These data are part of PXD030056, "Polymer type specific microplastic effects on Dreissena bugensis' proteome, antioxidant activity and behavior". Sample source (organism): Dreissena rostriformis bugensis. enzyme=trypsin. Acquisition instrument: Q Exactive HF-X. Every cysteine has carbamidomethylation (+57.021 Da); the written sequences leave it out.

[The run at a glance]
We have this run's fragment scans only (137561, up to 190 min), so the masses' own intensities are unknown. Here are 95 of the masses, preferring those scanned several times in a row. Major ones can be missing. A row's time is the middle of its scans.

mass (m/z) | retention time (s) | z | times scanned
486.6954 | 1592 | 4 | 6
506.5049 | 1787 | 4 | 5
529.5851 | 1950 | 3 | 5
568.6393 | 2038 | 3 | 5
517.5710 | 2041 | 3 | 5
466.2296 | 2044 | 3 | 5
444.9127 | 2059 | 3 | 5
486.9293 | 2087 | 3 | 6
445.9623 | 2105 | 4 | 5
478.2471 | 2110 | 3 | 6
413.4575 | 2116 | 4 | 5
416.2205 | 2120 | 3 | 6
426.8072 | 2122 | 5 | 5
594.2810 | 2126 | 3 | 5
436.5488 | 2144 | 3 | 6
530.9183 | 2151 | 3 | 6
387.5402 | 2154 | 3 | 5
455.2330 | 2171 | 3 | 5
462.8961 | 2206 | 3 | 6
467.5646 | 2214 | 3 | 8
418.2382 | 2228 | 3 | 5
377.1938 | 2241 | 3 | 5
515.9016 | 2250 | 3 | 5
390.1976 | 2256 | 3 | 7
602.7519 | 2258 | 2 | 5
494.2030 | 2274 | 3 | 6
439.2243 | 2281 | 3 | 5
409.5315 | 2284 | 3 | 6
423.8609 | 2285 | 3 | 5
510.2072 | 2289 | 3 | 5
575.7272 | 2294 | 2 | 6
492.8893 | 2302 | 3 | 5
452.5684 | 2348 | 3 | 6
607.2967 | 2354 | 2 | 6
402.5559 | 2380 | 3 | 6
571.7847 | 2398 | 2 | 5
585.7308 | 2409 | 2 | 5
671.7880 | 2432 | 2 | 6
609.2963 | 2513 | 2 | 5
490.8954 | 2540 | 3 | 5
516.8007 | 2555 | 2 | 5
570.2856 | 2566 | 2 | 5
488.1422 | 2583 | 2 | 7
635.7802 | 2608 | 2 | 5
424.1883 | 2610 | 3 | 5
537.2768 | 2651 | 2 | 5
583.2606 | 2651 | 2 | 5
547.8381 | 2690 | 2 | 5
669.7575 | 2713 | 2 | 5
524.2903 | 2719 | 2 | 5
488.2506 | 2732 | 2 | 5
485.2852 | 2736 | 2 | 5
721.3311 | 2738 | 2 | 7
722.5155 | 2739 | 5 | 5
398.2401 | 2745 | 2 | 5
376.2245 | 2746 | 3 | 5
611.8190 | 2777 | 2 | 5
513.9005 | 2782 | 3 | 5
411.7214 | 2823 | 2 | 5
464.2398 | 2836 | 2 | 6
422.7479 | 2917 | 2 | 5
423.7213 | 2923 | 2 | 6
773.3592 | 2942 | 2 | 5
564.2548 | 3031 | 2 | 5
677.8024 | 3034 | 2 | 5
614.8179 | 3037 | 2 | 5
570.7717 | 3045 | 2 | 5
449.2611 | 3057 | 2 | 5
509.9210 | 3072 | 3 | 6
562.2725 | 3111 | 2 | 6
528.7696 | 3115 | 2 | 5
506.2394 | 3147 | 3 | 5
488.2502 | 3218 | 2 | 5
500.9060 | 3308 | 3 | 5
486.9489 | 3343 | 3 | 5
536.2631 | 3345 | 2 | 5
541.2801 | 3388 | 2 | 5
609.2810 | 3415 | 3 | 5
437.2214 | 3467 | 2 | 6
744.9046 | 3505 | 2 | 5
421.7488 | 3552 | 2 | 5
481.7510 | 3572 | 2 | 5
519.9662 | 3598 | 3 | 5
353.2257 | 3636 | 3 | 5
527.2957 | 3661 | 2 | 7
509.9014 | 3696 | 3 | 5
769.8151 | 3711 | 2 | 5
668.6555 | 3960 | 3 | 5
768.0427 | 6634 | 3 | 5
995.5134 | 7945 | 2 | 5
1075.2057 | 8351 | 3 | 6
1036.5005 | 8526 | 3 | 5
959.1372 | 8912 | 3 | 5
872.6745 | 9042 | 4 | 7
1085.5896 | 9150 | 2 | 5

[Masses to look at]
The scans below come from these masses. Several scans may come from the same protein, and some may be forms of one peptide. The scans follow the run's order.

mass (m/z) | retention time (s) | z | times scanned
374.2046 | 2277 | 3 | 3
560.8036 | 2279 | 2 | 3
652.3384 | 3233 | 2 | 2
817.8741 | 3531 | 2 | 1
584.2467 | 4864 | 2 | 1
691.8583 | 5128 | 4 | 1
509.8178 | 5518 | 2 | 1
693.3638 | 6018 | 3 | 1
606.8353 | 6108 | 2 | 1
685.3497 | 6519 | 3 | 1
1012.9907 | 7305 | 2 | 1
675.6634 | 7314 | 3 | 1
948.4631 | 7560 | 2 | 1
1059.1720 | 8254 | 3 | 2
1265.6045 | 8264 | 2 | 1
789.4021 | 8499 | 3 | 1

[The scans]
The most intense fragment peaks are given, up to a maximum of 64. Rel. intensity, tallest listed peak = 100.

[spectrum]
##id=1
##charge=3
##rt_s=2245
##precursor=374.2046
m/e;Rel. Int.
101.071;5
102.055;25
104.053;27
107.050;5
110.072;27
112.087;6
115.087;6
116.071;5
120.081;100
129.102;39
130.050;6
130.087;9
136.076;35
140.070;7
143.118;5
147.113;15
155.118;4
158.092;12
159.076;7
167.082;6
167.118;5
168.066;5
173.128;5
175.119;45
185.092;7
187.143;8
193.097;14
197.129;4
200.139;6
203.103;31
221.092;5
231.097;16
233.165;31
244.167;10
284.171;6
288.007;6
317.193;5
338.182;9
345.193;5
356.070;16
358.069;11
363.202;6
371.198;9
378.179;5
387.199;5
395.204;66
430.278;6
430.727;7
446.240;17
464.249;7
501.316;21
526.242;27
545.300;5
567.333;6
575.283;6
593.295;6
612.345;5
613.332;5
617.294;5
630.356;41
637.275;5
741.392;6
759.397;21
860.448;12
Leading candidate: unknown

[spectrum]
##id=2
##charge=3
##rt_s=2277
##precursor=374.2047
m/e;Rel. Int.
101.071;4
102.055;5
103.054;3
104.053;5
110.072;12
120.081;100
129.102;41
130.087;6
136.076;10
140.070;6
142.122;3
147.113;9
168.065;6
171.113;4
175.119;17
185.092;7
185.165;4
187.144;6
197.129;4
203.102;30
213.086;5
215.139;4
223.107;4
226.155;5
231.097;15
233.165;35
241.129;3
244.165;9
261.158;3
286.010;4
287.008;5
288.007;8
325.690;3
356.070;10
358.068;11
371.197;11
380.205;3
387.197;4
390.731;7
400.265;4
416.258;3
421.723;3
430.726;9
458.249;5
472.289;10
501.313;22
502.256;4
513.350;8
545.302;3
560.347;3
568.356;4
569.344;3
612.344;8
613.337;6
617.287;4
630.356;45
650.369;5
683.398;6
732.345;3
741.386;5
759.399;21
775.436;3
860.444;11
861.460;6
Leading candidate: unassigned

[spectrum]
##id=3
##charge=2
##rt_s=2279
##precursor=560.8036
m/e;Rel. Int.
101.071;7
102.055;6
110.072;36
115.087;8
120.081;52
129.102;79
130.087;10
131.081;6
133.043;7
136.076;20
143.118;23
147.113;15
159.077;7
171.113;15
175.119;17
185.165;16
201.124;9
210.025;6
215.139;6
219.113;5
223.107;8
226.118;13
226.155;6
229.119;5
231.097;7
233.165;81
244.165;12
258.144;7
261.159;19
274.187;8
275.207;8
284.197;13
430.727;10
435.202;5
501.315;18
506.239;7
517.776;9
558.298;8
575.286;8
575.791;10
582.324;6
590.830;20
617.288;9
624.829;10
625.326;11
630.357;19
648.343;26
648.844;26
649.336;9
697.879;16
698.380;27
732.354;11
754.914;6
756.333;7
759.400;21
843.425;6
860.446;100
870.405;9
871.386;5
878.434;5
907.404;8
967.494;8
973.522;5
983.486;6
Leading candidate: no peptide assigned

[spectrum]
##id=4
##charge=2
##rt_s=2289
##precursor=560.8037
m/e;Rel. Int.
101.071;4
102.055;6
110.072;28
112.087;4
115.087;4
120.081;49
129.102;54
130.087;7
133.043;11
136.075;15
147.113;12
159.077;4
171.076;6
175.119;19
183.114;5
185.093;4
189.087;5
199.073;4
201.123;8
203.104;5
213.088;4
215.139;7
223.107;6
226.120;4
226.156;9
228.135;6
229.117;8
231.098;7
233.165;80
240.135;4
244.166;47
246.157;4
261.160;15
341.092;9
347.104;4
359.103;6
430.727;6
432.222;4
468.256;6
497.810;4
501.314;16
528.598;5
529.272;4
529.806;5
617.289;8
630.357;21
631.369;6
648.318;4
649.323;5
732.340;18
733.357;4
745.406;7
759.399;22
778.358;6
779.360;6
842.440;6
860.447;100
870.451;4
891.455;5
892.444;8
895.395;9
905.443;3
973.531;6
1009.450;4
Leading candidate: none found

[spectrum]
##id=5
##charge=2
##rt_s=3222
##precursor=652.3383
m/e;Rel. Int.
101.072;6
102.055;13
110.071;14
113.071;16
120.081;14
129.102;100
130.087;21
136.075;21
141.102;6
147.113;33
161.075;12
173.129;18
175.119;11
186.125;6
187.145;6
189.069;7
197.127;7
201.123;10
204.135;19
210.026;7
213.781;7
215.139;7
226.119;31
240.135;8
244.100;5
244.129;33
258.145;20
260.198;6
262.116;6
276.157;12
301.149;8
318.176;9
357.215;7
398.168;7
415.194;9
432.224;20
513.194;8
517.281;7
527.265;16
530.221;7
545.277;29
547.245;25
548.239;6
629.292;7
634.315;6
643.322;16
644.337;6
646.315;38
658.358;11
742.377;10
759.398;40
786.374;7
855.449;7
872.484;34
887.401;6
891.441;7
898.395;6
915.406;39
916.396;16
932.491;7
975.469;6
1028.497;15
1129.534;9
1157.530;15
Leading candidate: unknown

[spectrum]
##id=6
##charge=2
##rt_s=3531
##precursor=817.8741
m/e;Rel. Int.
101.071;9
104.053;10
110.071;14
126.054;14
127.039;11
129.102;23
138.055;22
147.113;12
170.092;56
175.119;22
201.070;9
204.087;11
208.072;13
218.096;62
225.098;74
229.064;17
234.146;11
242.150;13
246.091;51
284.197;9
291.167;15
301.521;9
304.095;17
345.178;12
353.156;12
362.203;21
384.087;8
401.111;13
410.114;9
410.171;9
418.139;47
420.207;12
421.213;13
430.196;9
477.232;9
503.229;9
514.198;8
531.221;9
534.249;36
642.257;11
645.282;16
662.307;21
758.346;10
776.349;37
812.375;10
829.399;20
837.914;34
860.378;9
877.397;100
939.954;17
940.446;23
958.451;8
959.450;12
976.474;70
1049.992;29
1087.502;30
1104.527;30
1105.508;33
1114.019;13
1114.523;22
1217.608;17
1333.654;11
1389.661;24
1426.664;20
Leading candidate: NMGDLEVT(+27.99)NVGDQSK
ID confidence: 80%
Close rivals: something unlisted [20%]
Source protein: Protein deacetylase HDAC6 (DPMN_004437, A0A9D4MQC0, Dreissena polymorpha), if the peptide is right
Marked peaks: 218.10 a2, 246.09 b2, 418.14 b4, 534.25 y5, 1087.50 y10-NH3, 1104.53 y10, 1389.66 y13, 129.10 y1-H2O, 362.20 y3, 229.06 b2-NH3, 304.10 internal MGD, 1217.61 y11, 401.11 b4-NH3, 345.18 y3-NH3, 147.11 y1, 642.26 b6-H2O, 234.15 y2, 104.05 Imm-M, 503.23 a5, 531.22 b5, 101.07 Imm-Q, 430.20 y8-NH3(2+), 477.23 y4, 958.45 y9-NH3, 514.20 b5-NH3

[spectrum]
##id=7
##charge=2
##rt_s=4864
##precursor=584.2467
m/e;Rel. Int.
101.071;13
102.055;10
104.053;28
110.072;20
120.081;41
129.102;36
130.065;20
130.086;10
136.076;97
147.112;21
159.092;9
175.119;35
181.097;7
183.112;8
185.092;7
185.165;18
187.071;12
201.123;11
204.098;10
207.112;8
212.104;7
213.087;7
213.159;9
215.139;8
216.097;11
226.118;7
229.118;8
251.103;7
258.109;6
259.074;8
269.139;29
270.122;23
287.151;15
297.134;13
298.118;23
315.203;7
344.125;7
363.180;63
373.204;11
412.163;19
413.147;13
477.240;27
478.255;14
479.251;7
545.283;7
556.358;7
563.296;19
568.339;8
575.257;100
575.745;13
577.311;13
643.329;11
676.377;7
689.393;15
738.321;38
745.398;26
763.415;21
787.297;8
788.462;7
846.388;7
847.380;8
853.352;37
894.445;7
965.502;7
Leading candidate: QWDYPDMGR
ID confidence: 90%
Source protein: Non-specific lipid-transfer protein (DPMN_081158, A0A9D3Y4L1, Dreissena polymorpha)
Marked peaks: 575.26 y5, 136.08 Imm-Y, 363.18 y3, 738.32 y6, 853.35 y7, 175.12 y1, 104.05 Imm-M, 298.12 b2-NH3, 412.16 b3-H2O, 287.15 a2, 413.15 b3-NH3, 101.07 a1, 575.75 p-NH3(2+), 297.13 b2-H2O, 159.09 Imm-W, 787.30 b6-H2O, 213.09 internal PD, 344.13 internal PDM, 185.09 internal PD-CO

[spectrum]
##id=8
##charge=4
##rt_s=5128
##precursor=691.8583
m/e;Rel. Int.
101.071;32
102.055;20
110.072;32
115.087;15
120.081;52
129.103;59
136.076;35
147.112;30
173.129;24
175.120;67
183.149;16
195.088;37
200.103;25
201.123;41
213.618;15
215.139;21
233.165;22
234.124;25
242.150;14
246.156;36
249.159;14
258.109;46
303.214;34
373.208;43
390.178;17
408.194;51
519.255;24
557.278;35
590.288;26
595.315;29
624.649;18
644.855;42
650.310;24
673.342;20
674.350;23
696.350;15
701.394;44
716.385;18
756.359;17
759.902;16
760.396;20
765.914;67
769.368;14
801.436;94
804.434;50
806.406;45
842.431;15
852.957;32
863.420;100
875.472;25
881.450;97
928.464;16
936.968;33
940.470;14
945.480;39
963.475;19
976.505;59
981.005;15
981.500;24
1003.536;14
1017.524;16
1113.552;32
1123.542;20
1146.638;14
Leading candidate: GHPIGATGLAQCAELVSQLRGESEKR
ID confidence: 90%
Source protein: Non-specific lipid-transfer protein (DPMN_081158, A0A9D3Y4L1, Dreissena polymorpha)
Marked peaks: 881.45 y15(2+), 801.44 y14(2+), 765.91 y13(2+), 175.12 y1, 804.43 b9, 701.39 y12(2+), 644.86 y11(2+), 945.48 y16(2+), 195.09 b2, 303.21 y2, 936.97 y16-NH3(2+), 110.07 Imm-H, 101.07 Imm-Q, 595.32 y10(2+), 875.47 b10, 981.50 y17(2+) 13C, 673.34 b8-H2O, 102.06 Imm-E, 981.01 y17(2+), 242.15 internal IGA, 1003.54 b11

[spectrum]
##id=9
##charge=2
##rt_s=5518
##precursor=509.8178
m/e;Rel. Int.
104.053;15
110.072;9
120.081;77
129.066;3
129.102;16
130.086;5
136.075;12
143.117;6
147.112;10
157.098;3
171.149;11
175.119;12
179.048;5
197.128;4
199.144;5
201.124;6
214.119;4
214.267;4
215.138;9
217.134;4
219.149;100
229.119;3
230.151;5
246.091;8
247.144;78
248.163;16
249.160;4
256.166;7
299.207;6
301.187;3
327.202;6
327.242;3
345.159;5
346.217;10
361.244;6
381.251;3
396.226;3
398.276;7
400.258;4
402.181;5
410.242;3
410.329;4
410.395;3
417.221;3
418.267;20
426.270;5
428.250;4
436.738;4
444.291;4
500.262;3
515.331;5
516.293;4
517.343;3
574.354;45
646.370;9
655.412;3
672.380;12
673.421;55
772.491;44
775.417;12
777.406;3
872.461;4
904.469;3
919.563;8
Leading candidate: VFVVGVGLTK
ID confidence: 99%
Source protein: Non-specific lipid-transfer protein (DPMN_081158, A0A9D3Y4L1, Dreissena polymorpha)
Marked peaks: 219.15 a2, 247.14 b2, 120.08 Imm-F, 673.42 y7, 574.35 y6, 772.49 y8, 418.27 y4, 248.16 y2, 129.10 y1-H2O, 171.15 internal VV-CO, 147.11 y1, 346.22 b3, 215.14 internal LT, 919.56 y9, 256.17 internal VVG, 327.20 internal GVGL, 361.24 y3, 130.09 y1-NH3, 199.14 internal VV, 230.15 y2-H2O, 214.12 internal GVG, 197.13 internal LT-H2O, 400.26 y4-H2O, 517.34 y5, 655.41 y7-H2O, 157.10 internal VG

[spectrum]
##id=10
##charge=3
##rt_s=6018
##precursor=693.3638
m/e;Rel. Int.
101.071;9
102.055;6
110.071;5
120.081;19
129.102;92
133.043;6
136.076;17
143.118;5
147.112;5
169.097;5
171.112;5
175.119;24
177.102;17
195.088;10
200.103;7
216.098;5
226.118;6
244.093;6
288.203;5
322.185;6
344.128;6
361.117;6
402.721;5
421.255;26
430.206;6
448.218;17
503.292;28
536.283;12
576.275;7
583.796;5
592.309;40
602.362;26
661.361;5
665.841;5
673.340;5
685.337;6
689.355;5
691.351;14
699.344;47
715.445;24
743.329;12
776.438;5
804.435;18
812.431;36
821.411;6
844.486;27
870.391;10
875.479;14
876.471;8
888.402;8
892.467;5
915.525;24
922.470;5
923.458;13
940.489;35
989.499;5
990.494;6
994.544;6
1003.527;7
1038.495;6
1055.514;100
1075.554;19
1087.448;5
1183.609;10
Compared with scan 8, this peptide measures about 686.33 Da lighter. The peaks in common include that scan's b2, b9, b10, b11 and y1.
Leading candidate: GHPIGATGLAQCAELVSQLR
ID confidence: 99%
Source protein: Non-specific lipid-transfer protein (DPMN_081158, A0A9D3Y4L1, Dreissena polymorpha)
Marked peaks: 503.29 y4, 844.49 y7, 602.36 y5, 715.45 y6, 175.12 y1, 915.53 y8, 1075.55 y9, 804.44 b9, 875.48 b10, 691.35 b8, 195.09 b2, 101.07 Imm-Q, 1003.53 b11, 133.04 Imm-C(cam), 102.06 Imm-E, 361.12 internal CAE, 673.34 b8-H2O, 402.72 b9(2+), 110.07 Imm-H, 776.44 a9, 288.20 y2
Probably mixed in: GFKDQIYDVFR (2+, m/z 694.35): 322.19 y2, 421.26 y3, 448.22 b4, 536.28 y4, 576.28 b5, 699.34 y5, 812.43 y6, 940.49 y7, 1055.51 y8, 1183.61 y9

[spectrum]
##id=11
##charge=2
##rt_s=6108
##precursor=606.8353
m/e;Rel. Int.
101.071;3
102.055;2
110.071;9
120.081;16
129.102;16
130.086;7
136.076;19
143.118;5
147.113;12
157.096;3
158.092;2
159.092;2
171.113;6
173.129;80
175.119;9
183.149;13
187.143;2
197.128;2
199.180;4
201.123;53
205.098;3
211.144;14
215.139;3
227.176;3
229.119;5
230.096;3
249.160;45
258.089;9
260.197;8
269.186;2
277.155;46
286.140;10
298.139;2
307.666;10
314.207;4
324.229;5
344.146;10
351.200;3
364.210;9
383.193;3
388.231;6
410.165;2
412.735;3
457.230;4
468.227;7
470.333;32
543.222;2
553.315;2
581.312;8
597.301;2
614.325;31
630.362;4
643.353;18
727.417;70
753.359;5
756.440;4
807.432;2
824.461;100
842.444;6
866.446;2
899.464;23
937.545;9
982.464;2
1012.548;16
Leading candidate: SLLGDPCPLLK
ID confidence: 99%
Source protein: Protein deacetylase HDAC6 (DPMN_004437, A0A9D4MQC0, Dreissena polymorpha)
Marked peaks: 173.13 a2, 727.42 y6, 201.12 b2, 470.33 y4, 899.46 y8, 129.10 y1-H2O, 1012.55 y9, 147.11 y1, 286.14 internal LGD, 364.21 y6(2+), 581.31 internal PCPLL, 260.20 y2, 130.09 y1-NH3, 468.23 internal PCPL, 842.44 y7, 324.23 internal PLL, 314.21 b3, 630.36 y5, 383.19 internal LGDP
Probably mixed in: IYIPLPEAAAR (2+, m/z 607.35): 175.12 y1, 277.16 b2, 388.23 y4, 614.33 y6, 824.46 y8, 937.55 y9

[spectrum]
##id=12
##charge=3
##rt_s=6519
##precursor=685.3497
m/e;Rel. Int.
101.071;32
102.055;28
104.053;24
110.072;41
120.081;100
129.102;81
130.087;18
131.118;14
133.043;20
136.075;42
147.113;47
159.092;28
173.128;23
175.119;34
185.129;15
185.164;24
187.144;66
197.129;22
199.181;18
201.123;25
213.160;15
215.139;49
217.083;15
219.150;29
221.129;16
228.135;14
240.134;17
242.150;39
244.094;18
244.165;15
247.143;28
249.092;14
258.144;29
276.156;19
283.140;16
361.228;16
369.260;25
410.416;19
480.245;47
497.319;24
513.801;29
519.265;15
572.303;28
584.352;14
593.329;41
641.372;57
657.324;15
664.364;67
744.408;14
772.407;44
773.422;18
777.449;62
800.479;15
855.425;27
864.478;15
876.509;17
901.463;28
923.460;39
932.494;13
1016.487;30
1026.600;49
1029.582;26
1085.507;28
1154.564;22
Leading candidate: RLVQSGMEDCVLALGFEK isolated at M+2
ID confidence: 99%
Source protein: Non-specific lipid-transfer protein (DPMN_081158, A0A9D3Y4L1, Dreissena polymorpha)
Marked peaks: 120.08 Imm-F, 129.10 y1-H2O, 664.36 y6, 777.45 y7, 641.37 b6, 147.11 y1, 480.25 y4, 772.41 b7, 593.33 y5, 242.15 internal ALG, 101.07 Imm-Q, 1016.49 b9, 258.14 y2-H2O, 102.06 Imm-E, 901.46 b8, 369.26 b3, 497.32 b4, 104.05 Imm-M, 133.04 Imm-C(cam), 276.16 y2, 130.09 y1-NH3, 876.51 y8, 584.35 b5

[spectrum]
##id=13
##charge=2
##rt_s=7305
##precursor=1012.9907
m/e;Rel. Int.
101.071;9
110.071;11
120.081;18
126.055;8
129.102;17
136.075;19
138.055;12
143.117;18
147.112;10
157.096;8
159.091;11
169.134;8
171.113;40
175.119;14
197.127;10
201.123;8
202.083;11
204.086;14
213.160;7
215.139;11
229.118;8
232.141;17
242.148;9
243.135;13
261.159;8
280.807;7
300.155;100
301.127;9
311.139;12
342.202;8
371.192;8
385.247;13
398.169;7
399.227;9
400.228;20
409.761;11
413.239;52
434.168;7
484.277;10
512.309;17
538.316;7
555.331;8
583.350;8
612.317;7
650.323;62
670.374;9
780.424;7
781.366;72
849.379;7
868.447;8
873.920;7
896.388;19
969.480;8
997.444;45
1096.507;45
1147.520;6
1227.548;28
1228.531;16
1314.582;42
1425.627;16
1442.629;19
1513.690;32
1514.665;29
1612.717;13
Leading candidate: AVEIVAQSMVTDMPSSFGR
ID confidence: 99%
Source protein: Non-specific lipid-transfer protein (DPMN_081158, A0A9D3Y4L1, Dreissena polymorpha)
Marked peaks: 300.16 b3, 781.37 y7, 650.32 y6, 413.24 b4, 1096.51 y10, 997.44 y9, 1314.58 y12, 171.11 b2, 1513.69 y14, 1227.55 y11, 1442.63 y13, 896.39 y8, 120.08 Imm-F, 143.12 a2, 232.14 y2, 512.31 b5, 1425.63 y13-NH3, 175.12 y1, 243.14 internal EI, 385.25 a4, 215.14 internal EI-CO, 101.07 Imm-Q, 229.12 internal VE, 342.20 internal VEI, 583.35 b6, 201.12 internal VT, 780.42 b8-H2O, 213.16 internal IV

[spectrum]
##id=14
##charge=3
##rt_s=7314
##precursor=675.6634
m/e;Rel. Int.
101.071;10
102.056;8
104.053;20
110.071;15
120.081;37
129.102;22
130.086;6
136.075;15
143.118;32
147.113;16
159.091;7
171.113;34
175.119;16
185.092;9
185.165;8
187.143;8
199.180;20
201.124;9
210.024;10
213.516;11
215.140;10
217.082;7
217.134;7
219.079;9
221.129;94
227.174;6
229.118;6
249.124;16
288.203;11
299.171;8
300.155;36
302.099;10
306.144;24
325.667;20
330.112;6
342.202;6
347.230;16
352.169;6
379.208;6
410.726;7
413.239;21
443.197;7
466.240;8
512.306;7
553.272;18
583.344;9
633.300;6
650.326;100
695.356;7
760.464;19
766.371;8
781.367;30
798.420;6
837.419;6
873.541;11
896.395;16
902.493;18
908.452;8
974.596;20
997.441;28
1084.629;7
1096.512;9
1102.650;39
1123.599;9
Same neutral mass as scan 13, at another charge and at about the same time. Recurring here: that scan's b5, b6, y1, y6, y7, y8, y9 and y10.
Leading candidate: AVEIVAQSMVTDMPSSFGR
ID confidence: 99%
Source protein: Non-specific lipid-transfer protein (DPMN_081158, A0A9D3Y4L1, Dreissena polymorpha)
Marked peaks: 650.33 y6, 120.08 Imm-F, 300.16 b3, 171.11 b2, 143.12 a2, 781.37 y7, 997.44 y9, 413.24 b4, 104.05 Imm-M, 325.67 y6(2+), 553.27 y5, 896.40 y8, 175.12 y1, 101.07 Imm-Q, 201.12 internal VT, 185.09 internal PS, 583.34 b6, 1096.51 y10, 219.08 internal SM, 299.17 internal VAQ, 102.06 Imm-E, 466.24 y4, 512.31 b5, 217.08 internal TD, 633.30 y6-NH3, 229.12 internal VE, 342.20 internal VEI, 379.21 y3

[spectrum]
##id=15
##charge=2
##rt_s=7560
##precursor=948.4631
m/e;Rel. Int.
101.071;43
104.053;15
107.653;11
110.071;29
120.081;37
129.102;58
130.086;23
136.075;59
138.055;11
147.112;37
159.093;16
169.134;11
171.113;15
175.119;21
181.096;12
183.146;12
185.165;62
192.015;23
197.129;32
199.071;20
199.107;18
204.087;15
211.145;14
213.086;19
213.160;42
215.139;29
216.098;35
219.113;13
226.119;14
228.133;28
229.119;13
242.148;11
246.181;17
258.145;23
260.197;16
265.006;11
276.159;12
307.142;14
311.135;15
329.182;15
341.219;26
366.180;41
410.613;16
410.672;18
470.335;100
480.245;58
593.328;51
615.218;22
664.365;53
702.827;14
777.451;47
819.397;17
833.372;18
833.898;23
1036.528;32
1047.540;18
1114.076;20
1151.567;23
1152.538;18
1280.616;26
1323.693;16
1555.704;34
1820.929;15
Leading candidate: LVQSGMEDCVLALGFEK
ID confidence: 99%
Source protein: Non-specific lipid-transfer protein (DPMN_081158, A0A9D3Y4L1, Dreissena polymorpha)
Marked peaks: 185.17 a2, 480.25 y4, 129.10 y1-H2O, 664.37 y6, 593.33 y5, 777.45 y7, 101.07 Imm-Q, 213.16 b2, 120.08 Imm-F, 147.11 y1, 1555.70 y14, 1280.62 y11, 341.22 b3, 130.09 y1-NH3, 258.15 y2-H2O, 1151.57 y10, 104.05 Imm-M, 276.16 y2, 242.15 internal ALG

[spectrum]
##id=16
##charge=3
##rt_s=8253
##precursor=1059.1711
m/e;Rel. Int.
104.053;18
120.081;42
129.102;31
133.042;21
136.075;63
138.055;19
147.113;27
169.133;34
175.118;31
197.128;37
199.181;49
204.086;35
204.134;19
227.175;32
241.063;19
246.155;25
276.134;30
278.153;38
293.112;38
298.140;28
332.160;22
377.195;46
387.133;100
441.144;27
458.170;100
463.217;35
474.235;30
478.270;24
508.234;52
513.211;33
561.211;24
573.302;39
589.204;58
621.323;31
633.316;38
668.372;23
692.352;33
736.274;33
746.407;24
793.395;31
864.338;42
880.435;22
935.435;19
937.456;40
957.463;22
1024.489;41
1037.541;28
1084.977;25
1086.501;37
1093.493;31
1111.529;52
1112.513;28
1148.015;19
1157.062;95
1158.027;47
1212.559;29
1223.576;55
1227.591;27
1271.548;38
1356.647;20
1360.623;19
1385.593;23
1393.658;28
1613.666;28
Leading candidate: AVYELGLSGVPVYNVNNNCSSGSTALMMAR isolated at M+1
ID confidence: 98%
Source protein: Non-specific lipid-transfer protein (DPMN_081158, A0A9D3Y4L1, Dreissena polymorpha)
Marked peaks: 136.08 Imm-Y, 508.23 y4, 1111.53 y11, 377.20 y3, 1024.49 y10, 937.46 y9, 573.30 internal PVYNV, 1271.55 y12, 633.32 b6, 463.22 b4, 692.35 y6, 175.12 y1, 1093.49 y20(2+), 793.40 y7, 621.32 y5, 474.24 internal PVYN, 1613.67 y15, 246.16 y2, 1084.98 y20-NH3(2+), 746.41 b7, 1385.59 y13, 880.44 y8, 133.04 Imm-C(cam), 1356.65 y26(2+), 104.05 Imm-M

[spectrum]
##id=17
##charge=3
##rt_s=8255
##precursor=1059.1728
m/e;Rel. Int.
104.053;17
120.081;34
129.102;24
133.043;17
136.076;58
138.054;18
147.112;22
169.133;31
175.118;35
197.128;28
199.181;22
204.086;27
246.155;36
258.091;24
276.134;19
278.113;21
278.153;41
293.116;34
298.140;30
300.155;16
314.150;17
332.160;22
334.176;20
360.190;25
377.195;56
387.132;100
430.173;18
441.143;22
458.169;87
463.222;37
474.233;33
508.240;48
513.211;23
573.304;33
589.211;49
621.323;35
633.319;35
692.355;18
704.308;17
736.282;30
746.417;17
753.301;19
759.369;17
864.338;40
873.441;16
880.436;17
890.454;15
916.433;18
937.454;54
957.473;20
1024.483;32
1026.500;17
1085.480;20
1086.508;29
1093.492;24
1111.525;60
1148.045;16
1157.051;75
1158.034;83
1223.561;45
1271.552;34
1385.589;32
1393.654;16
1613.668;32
Leading candidate: AVYELGLSGVPVYNVNNNCSSGSTALMMAR isolated at M+1
ID confidence: 98%
Source protein: Non-specific lipid-transfer protein (DPMN_081158, A0A9D3Y4L1, Dreissena polymorpha)
Marked peaks: 1111.53 y11, 136.08 Imm-Y, 377.20 y3, 937.45 y9, 508.24 y4, 463.22 b4, 246.16 y2, 175.12 y1, 633.32 b6, 621.32 y5, 1271.55 y12, 474.23 internal PVYN, 573.30 internal PVYNV, 1385.59 y13, 1024.48 y10, 1613.67 y15, 360.19 internal PVY, 1093.49 y20(2+), 334.18 b3, 692.36 y6, 880.44 y8, 104.05 Imm-M, 133.04 Imm-C(cam), 746.42 b7, 300.16 internal ELG, 890.45 b9

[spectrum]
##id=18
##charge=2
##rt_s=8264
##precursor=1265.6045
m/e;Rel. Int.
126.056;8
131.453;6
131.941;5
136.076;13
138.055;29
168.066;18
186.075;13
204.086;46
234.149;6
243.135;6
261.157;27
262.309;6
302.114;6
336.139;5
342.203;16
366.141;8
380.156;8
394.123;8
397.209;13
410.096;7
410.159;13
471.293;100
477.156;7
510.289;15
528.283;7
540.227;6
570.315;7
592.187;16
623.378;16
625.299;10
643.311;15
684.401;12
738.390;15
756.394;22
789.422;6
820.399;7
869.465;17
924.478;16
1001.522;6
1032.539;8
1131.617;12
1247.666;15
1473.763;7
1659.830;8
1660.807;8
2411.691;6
Leading candidate: ESDYDFIGEGDGLGYNINVPINK isolated at M+1
ID confidence: 90%
Source protein: Protein deacetylase HDAC6 (DPMN_004437, A0A9D4MQC0, Dreissena polymorpha)
Marked peaks: 471.29 y4, 261.16 y2, 592.19 b5-H2O, 136.08 Imm-Y, 684.40 y6, 1131.62 y10, 394.12 internal DYD, 1659.83 y16, 477.16 b4-H2O, 1473.76 y14

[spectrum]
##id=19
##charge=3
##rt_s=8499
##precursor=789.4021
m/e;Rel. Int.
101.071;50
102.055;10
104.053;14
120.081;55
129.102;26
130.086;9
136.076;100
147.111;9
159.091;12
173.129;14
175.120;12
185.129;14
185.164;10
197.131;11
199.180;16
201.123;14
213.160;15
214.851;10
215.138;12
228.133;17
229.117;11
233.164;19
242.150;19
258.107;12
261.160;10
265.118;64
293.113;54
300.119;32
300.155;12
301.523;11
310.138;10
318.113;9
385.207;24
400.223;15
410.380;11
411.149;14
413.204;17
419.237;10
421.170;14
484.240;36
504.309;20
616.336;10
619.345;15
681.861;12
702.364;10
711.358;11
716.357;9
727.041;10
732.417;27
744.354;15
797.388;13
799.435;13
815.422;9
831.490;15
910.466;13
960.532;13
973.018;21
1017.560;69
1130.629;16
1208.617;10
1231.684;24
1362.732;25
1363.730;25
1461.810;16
Leading candidate: YEQPSN(+0.98)IAVMTIGEVLDTQKK isolated at M+1
ID confidence: 90%
Source protein: Protein deacetylase HDAC6 (DPMN_004437, A0A9D4MQC0, Dreissena polymorpha)
Marked peaks: 136.08 Imm-Y, 1017.56 y9, 265.12 a2, 293.11 b2, 101.07 Imm-Q, 484.24 internal PSN(+0.98)IA, 300.12 internal PSN(+0.98), 732.42 y6, 129.10 y1-H2O, 1363.73 y12 13C, 1362.73 y12, 1231.68 y11, 973.02 y18(2+), 504.31 y4, 413.20 internal PSN(+0.98)I, 1130.63 y10, 1461.81 y13, 213.16 internal VL, 831.49 y7, 619.35 y5, 201.12 internal N(+0.98)I-CO, 421.17 b3, 185.13 internal IA, 104.05 Imm-M, 960.53 y8, 681.86 y12(2+), 258.11 internal EQ, 215.14 internal TI, 300.16 internal N(+0.98)IA, 229.12 internal N(+0.98)I, 185.16 internal VL-CO, 102.06 Imm-E, 130.09 y1-NH3, 147.11 y1

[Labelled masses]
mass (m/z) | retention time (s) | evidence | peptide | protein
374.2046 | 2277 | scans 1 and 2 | unlabelled | -
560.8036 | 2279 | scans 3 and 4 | unlabelled | -
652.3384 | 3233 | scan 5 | unlabelled | -
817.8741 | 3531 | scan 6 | NMGDLEVT(+27.99)NVGDQSK (uncertain) | Protein deacetylase HDAC6 (A0A9D4MQC0), if the peptide is right
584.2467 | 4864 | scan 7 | QWDYPDMGR | Non-specific lipid-transfer protein (A0A9D3Y4L1)
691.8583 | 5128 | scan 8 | GHPIGATGLAQCAELVSQLRGESEKR | Non-specific lipid-transfer protein (A0A9D3Y4L1)
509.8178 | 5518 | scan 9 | VFVVGVGLTK | Non-specific lipid-transfer protein (A0A9D3Y4L1)
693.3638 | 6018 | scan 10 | GHPIGATGLAQCAELVSQLR | Non-specific lipid-transfer protein (A0A9D3Y4L1)
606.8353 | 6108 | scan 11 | SLLGDPCPLLK | Protein deacetylase HDAC6 (A0A9D4MQC0)
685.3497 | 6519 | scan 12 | RLVQSGMEDCVLALGFEK isolated at M+2 | Non-specific lipid-transfer protein (A0A9D3Y4L1)
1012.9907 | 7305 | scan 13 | AVEIVAQSMVTDMPSSFGR | Non-specific lipid-transfer protein (A0A9D3Y4L1)
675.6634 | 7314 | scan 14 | AVEIVAQSMVTDMPSSFGR | Non-specific lipid-transfer protein (A0A9D3Y4L1)
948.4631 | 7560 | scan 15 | LVQSGMEDCVLALGFEK | Non-specific lipid-transfer protein (A0A9D3Y4L1)
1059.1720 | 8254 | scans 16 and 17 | AVYELGLSGVPVYNVNNNCSSGSTALMMAR isolated at M+1 | Non-specific lipid-transfer protein (A0A9D3Y4L1)
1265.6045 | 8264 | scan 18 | ESDYDFIGEGDGLGYNINVPINK isolated at M+1 | Protein deacetylase HDAC6 (A0A9D4MQC0)
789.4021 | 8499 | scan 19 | YEQPSN(+0.98)IAVMTIGEVLDTQKK isolated at M+1 | Protein deacetylase HDAC6 (A0A9D4MQC0)

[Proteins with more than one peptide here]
- Scans 7, 8, 9, 10, 12, 13, 14, 15, 16 and 17: 8 peptides of Non-specific lipid-transfer protein (DPMN_081158, A0A9D3Y4L1, Dreissena polymorpha). These scans cover residues 9-18, 26-34, 69-116, 253-271 and 365-390 of its 427 residues.
- Scans 11, 18 and 19: 3 peptides of Protein deacetylase HDAC6 (DPMN_004437, A0A9D4MQC0, Dreissena polymorpha). These scans cover residues 290-312, 402-412 and 844-864 of its 1062 residues. Scan 6 may belong here too.